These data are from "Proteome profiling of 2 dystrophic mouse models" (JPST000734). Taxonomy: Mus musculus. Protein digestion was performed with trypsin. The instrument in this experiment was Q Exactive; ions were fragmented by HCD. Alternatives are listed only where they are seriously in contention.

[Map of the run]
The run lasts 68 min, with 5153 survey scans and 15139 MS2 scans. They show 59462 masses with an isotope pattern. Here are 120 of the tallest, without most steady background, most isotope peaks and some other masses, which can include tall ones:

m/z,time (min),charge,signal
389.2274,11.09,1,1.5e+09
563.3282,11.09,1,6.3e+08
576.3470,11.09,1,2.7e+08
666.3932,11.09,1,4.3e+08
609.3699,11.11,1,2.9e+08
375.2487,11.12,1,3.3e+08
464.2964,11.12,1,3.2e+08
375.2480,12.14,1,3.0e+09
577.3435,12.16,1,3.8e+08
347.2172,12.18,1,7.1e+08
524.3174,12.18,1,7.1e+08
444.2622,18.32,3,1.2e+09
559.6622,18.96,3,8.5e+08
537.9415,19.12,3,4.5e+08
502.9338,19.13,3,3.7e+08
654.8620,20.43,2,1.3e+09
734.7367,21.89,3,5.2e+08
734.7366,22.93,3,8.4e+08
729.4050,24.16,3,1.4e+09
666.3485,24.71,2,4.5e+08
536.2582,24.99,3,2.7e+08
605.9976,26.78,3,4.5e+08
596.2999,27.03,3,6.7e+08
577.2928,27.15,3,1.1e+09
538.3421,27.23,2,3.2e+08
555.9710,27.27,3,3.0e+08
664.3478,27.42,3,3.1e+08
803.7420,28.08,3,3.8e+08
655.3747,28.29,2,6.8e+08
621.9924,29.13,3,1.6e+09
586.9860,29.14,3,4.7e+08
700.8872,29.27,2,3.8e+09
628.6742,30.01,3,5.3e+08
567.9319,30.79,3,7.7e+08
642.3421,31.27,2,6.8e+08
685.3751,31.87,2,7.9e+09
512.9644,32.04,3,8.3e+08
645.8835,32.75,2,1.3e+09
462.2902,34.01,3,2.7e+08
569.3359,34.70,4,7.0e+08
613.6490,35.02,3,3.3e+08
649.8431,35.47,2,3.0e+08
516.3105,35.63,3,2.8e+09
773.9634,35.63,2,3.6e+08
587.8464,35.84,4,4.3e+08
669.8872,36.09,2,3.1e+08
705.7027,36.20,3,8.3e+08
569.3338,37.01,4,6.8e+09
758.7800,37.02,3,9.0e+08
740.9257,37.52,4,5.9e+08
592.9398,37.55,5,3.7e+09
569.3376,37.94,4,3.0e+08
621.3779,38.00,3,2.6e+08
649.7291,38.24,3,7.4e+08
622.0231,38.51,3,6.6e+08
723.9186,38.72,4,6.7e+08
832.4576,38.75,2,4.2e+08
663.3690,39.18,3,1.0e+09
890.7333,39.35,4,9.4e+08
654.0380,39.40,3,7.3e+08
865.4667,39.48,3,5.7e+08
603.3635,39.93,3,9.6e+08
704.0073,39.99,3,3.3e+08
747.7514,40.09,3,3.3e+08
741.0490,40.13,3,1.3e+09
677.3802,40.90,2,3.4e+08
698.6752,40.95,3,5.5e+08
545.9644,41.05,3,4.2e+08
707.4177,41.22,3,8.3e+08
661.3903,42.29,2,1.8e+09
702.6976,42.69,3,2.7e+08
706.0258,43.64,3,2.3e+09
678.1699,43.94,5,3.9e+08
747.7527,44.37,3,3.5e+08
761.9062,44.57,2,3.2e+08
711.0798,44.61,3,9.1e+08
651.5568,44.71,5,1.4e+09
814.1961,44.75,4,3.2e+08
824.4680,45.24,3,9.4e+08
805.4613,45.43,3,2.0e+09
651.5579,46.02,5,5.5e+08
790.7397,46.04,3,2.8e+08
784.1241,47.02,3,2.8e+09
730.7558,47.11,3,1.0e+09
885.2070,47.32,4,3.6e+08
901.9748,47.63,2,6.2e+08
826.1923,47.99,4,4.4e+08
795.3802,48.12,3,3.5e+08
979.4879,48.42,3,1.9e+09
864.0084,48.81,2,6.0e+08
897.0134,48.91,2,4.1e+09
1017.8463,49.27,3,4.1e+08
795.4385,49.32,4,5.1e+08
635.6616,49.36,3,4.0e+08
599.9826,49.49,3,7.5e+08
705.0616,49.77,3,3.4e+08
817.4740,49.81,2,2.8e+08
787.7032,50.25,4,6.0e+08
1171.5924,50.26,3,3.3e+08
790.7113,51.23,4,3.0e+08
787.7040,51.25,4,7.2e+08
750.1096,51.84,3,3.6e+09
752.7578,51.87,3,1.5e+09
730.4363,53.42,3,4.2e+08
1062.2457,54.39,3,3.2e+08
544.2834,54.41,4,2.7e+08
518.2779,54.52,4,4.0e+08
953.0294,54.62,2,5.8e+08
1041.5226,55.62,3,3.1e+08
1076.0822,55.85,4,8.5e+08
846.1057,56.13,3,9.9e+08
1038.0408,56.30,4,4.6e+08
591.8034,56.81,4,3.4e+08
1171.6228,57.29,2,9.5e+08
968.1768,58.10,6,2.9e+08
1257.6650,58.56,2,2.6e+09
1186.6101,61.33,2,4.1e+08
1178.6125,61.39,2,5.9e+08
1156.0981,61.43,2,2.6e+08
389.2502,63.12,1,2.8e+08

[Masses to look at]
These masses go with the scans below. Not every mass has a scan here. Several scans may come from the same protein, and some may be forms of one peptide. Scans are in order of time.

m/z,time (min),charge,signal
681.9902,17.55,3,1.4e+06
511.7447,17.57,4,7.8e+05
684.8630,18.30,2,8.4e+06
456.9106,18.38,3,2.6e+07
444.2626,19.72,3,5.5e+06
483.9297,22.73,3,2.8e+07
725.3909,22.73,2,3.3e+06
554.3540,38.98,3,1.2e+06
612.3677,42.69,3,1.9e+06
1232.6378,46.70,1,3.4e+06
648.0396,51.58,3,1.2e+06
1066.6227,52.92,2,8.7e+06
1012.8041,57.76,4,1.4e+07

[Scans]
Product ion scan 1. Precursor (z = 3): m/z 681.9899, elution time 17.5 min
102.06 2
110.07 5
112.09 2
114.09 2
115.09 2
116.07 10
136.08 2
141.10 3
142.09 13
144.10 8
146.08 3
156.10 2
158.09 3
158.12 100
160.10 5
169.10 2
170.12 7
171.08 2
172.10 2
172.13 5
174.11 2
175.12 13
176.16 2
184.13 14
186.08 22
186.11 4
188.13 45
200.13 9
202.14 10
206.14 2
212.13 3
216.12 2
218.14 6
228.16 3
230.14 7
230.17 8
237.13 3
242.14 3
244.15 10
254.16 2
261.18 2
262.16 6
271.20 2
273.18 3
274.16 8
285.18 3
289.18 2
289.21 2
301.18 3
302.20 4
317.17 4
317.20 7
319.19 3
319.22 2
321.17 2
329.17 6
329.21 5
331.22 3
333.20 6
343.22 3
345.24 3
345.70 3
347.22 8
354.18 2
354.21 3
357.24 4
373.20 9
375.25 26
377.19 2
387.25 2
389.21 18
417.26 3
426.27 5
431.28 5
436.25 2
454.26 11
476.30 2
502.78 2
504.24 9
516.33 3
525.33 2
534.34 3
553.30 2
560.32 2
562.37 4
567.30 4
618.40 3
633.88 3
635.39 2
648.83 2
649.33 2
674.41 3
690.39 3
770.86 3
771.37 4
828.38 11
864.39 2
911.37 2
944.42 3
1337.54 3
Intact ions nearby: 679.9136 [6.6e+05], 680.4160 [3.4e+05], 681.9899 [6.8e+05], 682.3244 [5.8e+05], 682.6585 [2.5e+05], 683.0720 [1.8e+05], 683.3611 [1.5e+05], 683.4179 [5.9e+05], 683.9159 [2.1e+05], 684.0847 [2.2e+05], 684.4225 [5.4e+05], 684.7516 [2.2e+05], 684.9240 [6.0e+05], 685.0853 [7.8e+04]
Peak identities:
102.06	imm E
110.07	imm H
112.09	imm R-NH3
136.08	imm Y
158.09	y1-NH3
175.12	y1
230.17	intact tag
289.21	a1
317.20	b1
345.70	b4-NH3++
354.21	b4++
389.21	y3
426.27	a2
436.25	b2-H2O
454.26	b2
502.78	b7++
504.24	y4
567.30	b8++
648.83	b9++
649.33	b9++ isotope
690.39	b4-NH3
770.86	b11++
771.37	b11++ isotope
828.38	b12++
864.39	y14++
911.37	y7
1337.54	y11
Peptide call: [TMT6plex]-SHPRPAEEYEDDAE[Methyl]R
Estimated probability: 90%
Source protein: Titin (Ttn, A2ASS6)

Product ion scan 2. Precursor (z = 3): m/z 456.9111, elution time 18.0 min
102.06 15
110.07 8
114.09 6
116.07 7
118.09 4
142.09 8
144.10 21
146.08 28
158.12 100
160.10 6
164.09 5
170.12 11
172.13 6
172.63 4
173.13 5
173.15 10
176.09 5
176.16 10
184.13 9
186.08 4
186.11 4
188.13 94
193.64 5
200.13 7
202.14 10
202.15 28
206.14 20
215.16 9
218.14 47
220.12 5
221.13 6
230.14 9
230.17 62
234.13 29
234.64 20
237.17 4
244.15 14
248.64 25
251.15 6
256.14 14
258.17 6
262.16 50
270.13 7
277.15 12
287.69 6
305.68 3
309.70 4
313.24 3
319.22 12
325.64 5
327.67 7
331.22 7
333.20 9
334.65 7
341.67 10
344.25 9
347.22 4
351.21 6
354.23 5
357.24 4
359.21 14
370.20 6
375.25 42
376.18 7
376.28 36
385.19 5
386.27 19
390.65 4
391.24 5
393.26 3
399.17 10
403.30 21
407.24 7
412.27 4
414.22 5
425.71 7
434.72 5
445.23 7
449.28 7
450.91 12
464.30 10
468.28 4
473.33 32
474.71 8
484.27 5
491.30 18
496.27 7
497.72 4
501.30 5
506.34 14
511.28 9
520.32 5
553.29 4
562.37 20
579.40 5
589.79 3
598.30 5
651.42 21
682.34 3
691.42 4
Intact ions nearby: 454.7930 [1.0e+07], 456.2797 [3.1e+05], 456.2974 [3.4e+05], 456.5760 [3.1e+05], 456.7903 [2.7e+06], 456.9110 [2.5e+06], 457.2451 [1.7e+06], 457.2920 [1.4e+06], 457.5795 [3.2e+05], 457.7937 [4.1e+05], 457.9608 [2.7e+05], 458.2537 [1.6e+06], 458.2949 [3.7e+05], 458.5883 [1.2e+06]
Peak identities:
102.06	imm E
193.64	b1++
230.17	intact tag
237.17	y2++
251.15	b2++
325.64	b3-H2O++
334.65	b3++
376.28	y1
386.27	b1
390.65	b4-NH3++
399.17	b4++
425.71	y5-H2O++
434.72	y5++
450.91	prec-H2O+++
473.33	y2
484.27	b2-NH3
501.30	b2
Peptide call: [TMT6plex]-RDEEVPK[TMT6plex] + a calcium ion in place of two protons (+37.947 Da) (site open)
Estimated probability: 40%
Source protein: Titin (Ttn, A2ASS6), if the peptide is right

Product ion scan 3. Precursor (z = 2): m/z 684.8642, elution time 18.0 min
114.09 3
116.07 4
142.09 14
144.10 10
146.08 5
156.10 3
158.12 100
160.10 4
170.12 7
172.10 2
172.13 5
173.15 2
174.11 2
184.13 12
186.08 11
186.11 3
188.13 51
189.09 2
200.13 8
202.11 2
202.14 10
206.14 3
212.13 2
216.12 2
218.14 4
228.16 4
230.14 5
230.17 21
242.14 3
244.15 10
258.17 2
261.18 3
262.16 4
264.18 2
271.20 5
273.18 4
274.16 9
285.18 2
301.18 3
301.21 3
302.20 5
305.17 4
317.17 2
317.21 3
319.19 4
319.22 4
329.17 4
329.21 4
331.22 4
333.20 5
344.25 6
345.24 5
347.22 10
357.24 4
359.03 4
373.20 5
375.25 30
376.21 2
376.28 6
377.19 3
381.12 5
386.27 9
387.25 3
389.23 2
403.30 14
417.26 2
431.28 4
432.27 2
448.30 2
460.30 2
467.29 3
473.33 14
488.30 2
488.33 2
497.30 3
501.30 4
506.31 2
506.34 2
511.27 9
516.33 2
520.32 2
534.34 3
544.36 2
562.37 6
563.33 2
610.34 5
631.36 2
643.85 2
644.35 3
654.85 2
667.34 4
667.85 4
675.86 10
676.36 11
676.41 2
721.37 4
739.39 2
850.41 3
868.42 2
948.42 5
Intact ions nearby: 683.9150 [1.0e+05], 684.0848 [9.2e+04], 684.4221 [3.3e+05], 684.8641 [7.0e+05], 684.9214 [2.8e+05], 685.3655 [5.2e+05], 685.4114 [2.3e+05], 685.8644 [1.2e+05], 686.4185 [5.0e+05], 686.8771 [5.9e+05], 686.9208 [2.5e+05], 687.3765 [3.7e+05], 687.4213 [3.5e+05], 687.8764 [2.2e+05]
Peak identities:
230.17	intact tag
376.28	y1
386.27	b1
473.33	y2
501.30	b2
675.86	prec-H2O++
676.36	prec-NH3++
721.37	y4-H2O
739.39	y4
850.41	y5-H2O
868.42	y5
Peptide call: [TMT6plex]-RDEEVPK[TMT6plex] plus a calcium ion in place of two protons (+37.947 Da), site not determined
Estimated probability: 40%
Source protein: Titin (Ttn, A2ASS6), if the peptide is right

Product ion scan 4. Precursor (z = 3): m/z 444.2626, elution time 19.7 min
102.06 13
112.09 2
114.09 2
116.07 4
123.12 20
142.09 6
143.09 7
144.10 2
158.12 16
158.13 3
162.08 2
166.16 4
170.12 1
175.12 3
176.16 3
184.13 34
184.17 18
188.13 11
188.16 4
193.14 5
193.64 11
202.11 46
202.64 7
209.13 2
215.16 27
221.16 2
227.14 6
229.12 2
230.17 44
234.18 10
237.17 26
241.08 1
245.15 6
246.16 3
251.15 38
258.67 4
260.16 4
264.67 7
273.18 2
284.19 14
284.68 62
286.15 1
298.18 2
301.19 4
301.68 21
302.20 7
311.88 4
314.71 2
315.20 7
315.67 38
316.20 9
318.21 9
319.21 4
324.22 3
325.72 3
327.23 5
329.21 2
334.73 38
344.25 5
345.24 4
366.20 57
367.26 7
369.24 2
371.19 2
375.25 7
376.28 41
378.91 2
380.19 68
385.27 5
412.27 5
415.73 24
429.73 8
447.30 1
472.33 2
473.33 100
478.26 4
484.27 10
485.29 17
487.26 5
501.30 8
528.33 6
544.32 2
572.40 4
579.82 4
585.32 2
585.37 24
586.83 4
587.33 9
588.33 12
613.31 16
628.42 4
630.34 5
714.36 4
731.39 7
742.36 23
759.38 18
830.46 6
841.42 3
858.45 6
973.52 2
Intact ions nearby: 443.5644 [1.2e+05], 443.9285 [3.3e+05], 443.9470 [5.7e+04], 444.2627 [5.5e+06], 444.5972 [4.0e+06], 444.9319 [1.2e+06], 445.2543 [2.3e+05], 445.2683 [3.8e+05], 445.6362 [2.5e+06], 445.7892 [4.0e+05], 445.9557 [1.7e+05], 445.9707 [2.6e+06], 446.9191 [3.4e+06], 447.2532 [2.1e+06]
Peak identities:
102.06	imm E
112.09	imm R-NH3
193.64	b1++
230.17	intact tag
237.17	y2++
251.15	b2++
315.67	b3++
371.19	b4-H2O++
376.28	y1
380.19	b4++
429.73	b5++
473.33	y2
478.26	b6++
484.27	b2-NH3
501.30	b2
572.40	y3
613.31	b3-NH3
630.34	b3
731.39	a4
742.36	b4-NH3
759.38	b4
830.46	a5
841.42	b5-NH3
858.45	b5
Peptide call: [TMT6plex]-RDEEVPK[TMT6plex]
Estimated probability: 98%
Source protein: Titin (Ttn, A2ASS6)

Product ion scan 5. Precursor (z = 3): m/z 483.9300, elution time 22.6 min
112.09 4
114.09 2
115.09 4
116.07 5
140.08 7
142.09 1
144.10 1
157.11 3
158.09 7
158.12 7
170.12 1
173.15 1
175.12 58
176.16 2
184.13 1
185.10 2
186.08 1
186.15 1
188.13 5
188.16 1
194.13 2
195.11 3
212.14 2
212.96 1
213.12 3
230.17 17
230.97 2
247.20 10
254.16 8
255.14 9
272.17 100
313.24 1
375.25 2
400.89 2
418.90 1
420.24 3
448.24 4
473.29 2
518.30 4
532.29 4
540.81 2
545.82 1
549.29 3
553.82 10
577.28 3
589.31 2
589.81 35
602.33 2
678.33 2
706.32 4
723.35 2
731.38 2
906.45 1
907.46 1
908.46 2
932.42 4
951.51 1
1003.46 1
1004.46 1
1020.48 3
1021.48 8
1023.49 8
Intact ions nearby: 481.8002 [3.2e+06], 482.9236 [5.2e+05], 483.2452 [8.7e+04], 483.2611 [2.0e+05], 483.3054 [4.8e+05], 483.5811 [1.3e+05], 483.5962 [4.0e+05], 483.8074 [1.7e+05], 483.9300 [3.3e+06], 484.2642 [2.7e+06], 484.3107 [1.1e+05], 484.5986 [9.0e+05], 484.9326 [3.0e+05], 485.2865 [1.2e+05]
Peak identities:
112.09	imm R-NH3
157.11	y1-H2O
158.09	y1-NH3
175.12	y1
230.17	intact tag
254.16	y2-H2O
255.14	y2-NH3
272.17	y2
420.24	a1
448.24	b1
473.29	int. K[TMT6plex]D
532.29	b4++
549.29	a2
577.28	b2
589.81	b5++
602.33	int. EK[TMT6plex]D
678.33	a3
706.32	b3
731.38	int. EEK[TMT6plex]D
Peptide call: [TMT6plex]-W[Dioxidation]EEK[TMT6plex]DPR
Estimated probability: 90%
Source protein: NADH dehydrogenase [ubiquinone] 1 alpha subcomplex subunit 8 (Ndufa8, Q9DCJ5)

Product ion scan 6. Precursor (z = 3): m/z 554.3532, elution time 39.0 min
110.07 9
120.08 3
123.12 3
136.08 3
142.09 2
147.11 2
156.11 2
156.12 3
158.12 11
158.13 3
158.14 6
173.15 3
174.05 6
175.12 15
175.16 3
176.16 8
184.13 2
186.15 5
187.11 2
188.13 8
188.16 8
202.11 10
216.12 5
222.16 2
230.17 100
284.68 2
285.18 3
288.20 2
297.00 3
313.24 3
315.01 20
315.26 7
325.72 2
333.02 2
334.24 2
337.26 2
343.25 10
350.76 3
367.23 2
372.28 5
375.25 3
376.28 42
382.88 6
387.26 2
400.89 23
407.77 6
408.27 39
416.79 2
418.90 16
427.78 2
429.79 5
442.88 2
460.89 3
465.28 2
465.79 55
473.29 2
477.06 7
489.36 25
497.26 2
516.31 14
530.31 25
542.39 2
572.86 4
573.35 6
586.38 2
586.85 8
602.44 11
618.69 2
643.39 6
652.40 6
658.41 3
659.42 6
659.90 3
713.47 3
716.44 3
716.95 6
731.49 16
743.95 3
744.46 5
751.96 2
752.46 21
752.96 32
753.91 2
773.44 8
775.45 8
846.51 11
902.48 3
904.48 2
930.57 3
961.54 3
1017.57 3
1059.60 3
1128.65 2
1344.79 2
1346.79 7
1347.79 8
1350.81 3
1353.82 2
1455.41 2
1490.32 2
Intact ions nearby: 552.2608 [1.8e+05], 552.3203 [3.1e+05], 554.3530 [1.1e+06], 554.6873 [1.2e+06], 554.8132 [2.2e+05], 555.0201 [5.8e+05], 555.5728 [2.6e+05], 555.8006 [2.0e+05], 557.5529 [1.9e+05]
Peak identities:
230.17	intact tag
315.26	a1
343.25	b1
350.76	b2++
376.28	y1
408.27	b3++
465.79	b4++
489.36	y2
530.31	b5++
586.85	b6++
602.44	y3
643.39	b7++
659.90	y7++
713.47	y4-H2O
731.49	y4
846.51	y5
930.57	b4
961.54	y6
1059.60	b5
Peptide call: [TMT6plex]-LK[TMT6plex]DDEILK[TMT6plex]
Estimated probability: 95%
Source protein: Protein sel-1 homolog 3 (Sel1l3, Q80TS8)

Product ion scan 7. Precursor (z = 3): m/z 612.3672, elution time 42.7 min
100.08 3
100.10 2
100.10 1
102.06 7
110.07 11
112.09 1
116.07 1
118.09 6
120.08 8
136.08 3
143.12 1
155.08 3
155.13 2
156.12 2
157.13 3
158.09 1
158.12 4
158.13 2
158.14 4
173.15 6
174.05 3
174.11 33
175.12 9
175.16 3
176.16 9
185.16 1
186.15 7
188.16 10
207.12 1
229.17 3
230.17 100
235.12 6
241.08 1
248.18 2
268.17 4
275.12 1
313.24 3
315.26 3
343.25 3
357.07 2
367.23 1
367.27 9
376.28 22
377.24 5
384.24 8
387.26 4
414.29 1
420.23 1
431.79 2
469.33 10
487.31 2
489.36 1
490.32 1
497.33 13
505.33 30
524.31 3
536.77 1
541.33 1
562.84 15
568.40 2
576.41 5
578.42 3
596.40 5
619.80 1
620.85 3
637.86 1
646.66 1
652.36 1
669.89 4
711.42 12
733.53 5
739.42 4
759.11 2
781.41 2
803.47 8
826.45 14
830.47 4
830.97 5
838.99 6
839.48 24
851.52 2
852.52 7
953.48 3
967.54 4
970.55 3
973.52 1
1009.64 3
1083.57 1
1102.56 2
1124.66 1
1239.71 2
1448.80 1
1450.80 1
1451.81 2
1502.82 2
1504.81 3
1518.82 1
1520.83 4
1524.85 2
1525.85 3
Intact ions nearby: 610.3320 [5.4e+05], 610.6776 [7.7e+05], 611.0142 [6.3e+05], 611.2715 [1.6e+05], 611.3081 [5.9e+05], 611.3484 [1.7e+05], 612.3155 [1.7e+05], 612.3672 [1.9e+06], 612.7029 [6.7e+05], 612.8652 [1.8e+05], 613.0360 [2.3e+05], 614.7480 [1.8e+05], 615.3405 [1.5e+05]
Peak identities:
102.06	imm E
120.08	imm F
230.17	intact tag
367.27	y2++
376.28	y1
384.24	b2
431.79	y3++
469.33	a3
497.33	b3
505.33	y4++
562.84	y5++
568.40	a4
596.40	b4
669.89	y7++
711.42	b5
733.53	y2
826.45	b6
973.52	b7
1009.64	y4
1102.56	b8
1124.66	y5
1239.71	y6
Peptide call: [TMT6plex]-PGLVDDFEK[TMT6plex]K[TMT6plex]
Estimated probability: 99%
Source protein: ATP synthase peripheral stalk subunit d, mitochondrial (Atp5pd, Q9DCX2)

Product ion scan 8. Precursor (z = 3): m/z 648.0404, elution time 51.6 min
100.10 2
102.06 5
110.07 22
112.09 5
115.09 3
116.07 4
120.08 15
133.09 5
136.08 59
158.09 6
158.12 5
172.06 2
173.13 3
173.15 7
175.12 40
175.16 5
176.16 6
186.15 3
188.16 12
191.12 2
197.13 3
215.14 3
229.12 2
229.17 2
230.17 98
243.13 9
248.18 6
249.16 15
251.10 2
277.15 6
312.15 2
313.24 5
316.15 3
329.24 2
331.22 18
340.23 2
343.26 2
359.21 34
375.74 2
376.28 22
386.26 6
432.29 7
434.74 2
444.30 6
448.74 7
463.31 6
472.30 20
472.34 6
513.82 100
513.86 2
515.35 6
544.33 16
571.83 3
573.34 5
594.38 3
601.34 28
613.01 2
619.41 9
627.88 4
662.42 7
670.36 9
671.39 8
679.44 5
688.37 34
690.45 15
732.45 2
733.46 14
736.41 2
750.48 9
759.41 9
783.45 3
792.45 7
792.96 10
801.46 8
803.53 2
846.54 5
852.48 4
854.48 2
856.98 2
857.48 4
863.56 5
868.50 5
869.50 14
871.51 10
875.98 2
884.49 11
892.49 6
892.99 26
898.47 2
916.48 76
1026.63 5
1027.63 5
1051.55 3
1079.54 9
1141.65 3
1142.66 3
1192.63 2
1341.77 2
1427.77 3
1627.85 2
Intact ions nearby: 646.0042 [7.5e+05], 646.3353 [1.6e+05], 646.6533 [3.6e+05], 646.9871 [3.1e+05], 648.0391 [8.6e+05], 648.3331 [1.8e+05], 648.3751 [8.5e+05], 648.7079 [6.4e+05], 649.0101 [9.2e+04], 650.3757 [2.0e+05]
Peak identities:
102.06	imm E
112.09	imm R-NH3
120.08	imm F
136.08	imm Y
158.09	y1-NH3
175.12	y1
215.14	int. LE-CO
229.12	int. LD
230.17	intact tag
243.13	int. LE
249.16	int. YL-CO
277.15	int. YL
316.15	int. SLD
331.22	a1
340.23	y3++
359.21	b1
375.74	y4++
432.29	y5++
444.30	a2
472.30	b2
513.82	y6++
515.35	y2-NH3
573.34	a3
601.34	b3
627.88	y8++
662.42	y3-NH3
670.36	b4-H2O
671.39	y9++
679.44	y3
688.37	b4
733.46	y4-NH3
750.48	y4
783.45	b5-H2O
792.45	y11++
792.96	y11++ isotope
801.46	b5
846.54	y5-NH3
863.56	y5
875.98	b11-NH3++
898.47	b6-H2O
916.48	b6
1026.63	y6
1027.63	y6 isotope
1051.55	a7
1079.54	b7
1141.65	y7
1142.66	y7 isotope
1192.63	b8
1341.77	y9
Peptide call: [TMT6plex]-ELESLDYLAFK[TMT6plex]R
Estimated probability: 99%
Source protein: Catenin alpha-3 (Ctnna3, Q65CL1)

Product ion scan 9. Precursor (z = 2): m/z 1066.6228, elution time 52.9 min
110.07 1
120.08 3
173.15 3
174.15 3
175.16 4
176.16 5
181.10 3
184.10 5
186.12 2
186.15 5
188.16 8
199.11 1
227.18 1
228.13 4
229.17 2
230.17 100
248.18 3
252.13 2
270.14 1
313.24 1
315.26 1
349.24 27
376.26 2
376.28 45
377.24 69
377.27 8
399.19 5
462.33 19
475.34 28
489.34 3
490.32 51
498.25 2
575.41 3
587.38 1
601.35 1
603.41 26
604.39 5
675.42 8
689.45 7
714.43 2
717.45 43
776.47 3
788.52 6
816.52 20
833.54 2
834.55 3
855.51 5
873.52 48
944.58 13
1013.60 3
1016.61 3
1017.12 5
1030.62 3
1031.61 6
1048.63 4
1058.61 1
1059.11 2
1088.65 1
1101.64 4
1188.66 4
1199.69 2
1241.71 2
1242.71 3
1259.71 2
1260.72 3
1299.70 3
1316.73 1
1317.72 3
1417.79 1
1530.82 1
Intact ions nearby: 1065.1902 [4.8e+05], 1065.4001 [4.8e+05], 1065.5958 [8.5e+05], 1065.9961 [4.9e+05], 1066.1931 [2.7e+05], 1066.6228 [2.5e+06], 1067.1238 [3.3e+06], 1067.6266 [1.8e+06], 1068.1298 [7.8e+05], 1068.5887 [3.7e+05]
Peak identities:
120.08	imm F
181.10	int. PT-H2O
199.11	int. PT
227.18	int. IL
228.13	int. LN
230.17	intact tag
252.13	int. PTA-H2O
270.14	int. PTA
349.24	a1
376.28	y1
377.24	b1
399.19	int. PTAE
462.33	a2
475.34	y2
490.32	b2
498.25	int. K[Succinyl]PTA
575.41	a3
603.41	b3
604.39	y3
675.42	y4
689.45	a4
717.45	b4
776.47	y5
788.52	a5
816.52	b5
855.51	y6-H2O
873.52	y6
944.58	b6
1013.60	b7-H2O
1031.61	b7
1101.64	y7
1188.66	y8
1241.71	b8-H2O
1242.71	b8-H2O isotope
1259.71	b8
1260.72	b8 isotope
1299.70	y9-NH3
1316.73	y9
Peptide call: [TMT6plex]-FILNVQSK[Succinyl]PTAEVK[TMT6plex]
Estimated probability: 90%
Source protein: Titin (Ttn, A2ASS6)

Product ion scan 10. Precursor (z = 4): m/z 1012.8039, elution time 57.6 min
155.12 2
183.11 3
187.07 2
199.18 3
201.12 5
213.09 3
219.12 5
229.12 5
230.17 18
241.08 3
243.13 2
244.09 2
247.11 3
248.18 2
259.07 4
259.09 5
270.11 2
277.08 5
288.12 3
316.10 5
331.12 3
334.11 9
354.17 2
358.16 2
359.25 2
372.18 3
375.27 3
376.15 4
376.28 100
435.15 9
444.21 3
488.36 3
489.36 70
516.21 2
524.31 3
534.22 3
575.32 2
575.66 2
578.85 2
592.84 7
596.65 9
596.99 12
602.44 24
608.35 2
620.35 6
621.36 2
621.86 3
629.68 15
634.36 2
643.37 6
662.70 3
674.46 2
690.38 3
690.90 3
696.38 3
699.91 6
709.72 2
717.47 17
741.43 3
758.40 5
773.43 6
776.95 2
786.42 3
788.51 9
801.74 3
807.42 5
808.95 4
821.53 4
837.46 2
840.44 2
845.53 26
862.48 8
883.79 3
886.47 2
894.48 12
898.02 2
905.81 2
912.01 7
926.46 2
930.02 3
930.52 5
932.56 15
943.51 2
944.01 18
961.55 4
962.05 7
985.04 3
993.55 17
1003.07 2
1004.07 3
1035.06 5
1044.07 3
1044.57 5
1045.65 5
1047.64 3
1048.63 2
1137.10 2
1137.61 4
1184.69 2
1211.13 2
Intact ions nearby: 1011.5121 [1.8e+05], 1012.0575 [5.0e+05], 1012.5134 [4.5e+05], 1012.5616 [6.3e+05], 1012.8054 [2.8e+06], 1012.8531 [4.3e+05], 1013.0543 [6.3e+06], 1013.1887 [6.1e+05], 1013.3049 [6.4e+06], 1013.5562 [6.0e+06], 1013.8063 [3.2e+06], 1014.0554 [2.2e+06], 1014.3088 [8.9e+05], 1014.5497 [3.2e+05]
Peak identities:
183.11	int. VT-H2O
187.07	int. GE
201.12	int. VT
219.12	int. M[Oxidation]V-CO
229.12	int. VE
230.17	intact tag
241.08	int. EE-H2O
243.13	int. EL
244.09	int. GAD
247.11	int. M[Oxidation]V
259.07	int. EM[Oxidation]-H2O
259.09	int. EE
270.11	int. TGE-H2O
277.08	int. EM[Oxidation]
288.12	int. TGE
316.10	int. GEM[Oxidation]-H2O
331.12	int. SGAD
334.11	int. GEM[Oxidation]
354.17	int. EEL-H2O
358.16	int. VEE
359.25	y1-NH3
372.18	int. EEL
376.15	int. EM[Oxidation]V
376.28	y1
435.15	int. TGEM[Oxidation]
489.36	y2
524.31	b5++
592.84	b6++
596.65	b12+++
596.99	b12+++ isotope
602.44	y3
629.68	b13+++
634.36	b7-H2O++
643.37	b7++
662.70	b14+++
674.46	b2
690.90	b8-H2O++
696.38	b15+++
699.91	b8++
717.47	y4
758.40	b17+++
773.43	b9++
788.51	y5
807.42	b18+++
808.95	b10++
821.53	b3
837.46	b11++
840.44	b19+++
845.53	y6
894.48	b12++
926.46	b21+++
932.56	y7
944.01	b13++
985.04	b14-NH3++
993.55	b14++
1035.06	b15-H2O++
1044.07	b15++
1044.57	b15++ isotope
1045.65	y8
1137.10	b17++
1137.61	b17++ isotope
1184.69	b6
Peptide call: [TMT6plex]-SK[TMT6plex]FPEHTIM[Oxidation]AGNVVTGEM[Oxidation]VEELILSGADIIK[TMT6plex]
Estimated probability: 99%
Source protein: GMP reductase 1 (Gmpr, Q9DCZ1)

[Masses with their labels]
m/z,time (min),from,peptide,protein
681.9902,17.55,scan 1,[TMT6plex]-SHPRPAEEYEDDAE[Methyl]R,Ttn
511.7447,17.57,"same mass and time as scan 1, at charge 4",[TMT6plex]-SHPRPAEEYEDDAE[Methyl]R,Ttn
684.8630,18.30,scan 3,[TMT6plex]-RDEEVPK[TMT6plex] with a calcium ion in place of two protons (+37.947 Da) (unlocalised) (only a guess),"Ttn, if the peptide is right"
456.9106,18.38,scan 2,"[TMT6plex]-RDEEVPK[TMT6plex] and a calcium ion in place of two protons (+37.947 Da), position not fixed by the fragments (only a guess)","Ttn, if the peptide is right"
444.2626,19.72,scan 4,[TMT6plex]-RDEEVPK[TMT6plex],Ttn
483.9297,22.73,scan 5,[TMT6plex]-W[Dioxidation]EEK[TMT6plex]DPR,Ndufa8
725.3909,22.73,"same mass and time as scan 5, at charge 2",[TMT6plex]-W[Dioxidation]EEK[TMT6plex]DPR,Ndufa8
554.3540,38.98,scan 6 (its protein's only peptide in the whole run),[TMT6plex]-LK[TMT6plex]DDEILK[TMT6plex],Sel1l3 (rests on one peptide)
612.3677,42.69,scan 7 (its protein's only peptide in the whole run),[TMT6plex]-PGLVDDFEK[TMT6plex]K[TMT6plex],Atp5pd (rests on one peptide)
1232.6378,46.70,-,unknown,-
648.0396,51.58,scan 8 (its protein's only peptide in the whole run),[TMT6plex]-ELESLDYLAFK[TMT6plex]R,Ctnna3 (rests on one peptide)
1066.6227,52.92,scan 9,[TMT6plex]-FILNVQSK[Succinyl]PTAEVK[TMT6plex],Ttn
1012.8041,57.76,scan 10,[TMT6plex]-SK[TMT6plex]FPEHTIM[Oxidation]AGNVVTGEM[Oxidation]VEELILSGADIIK[TMT6plex],Gmpr

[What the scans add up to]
- Scans 1, 4 and 9: 3 peptides of Titin (Ttn, A2ASS6). These scans cover residues 34081-34095, 34182-34195 and 34265-34271 of its 35213 residues. Scans 2 and 3 may belong here too.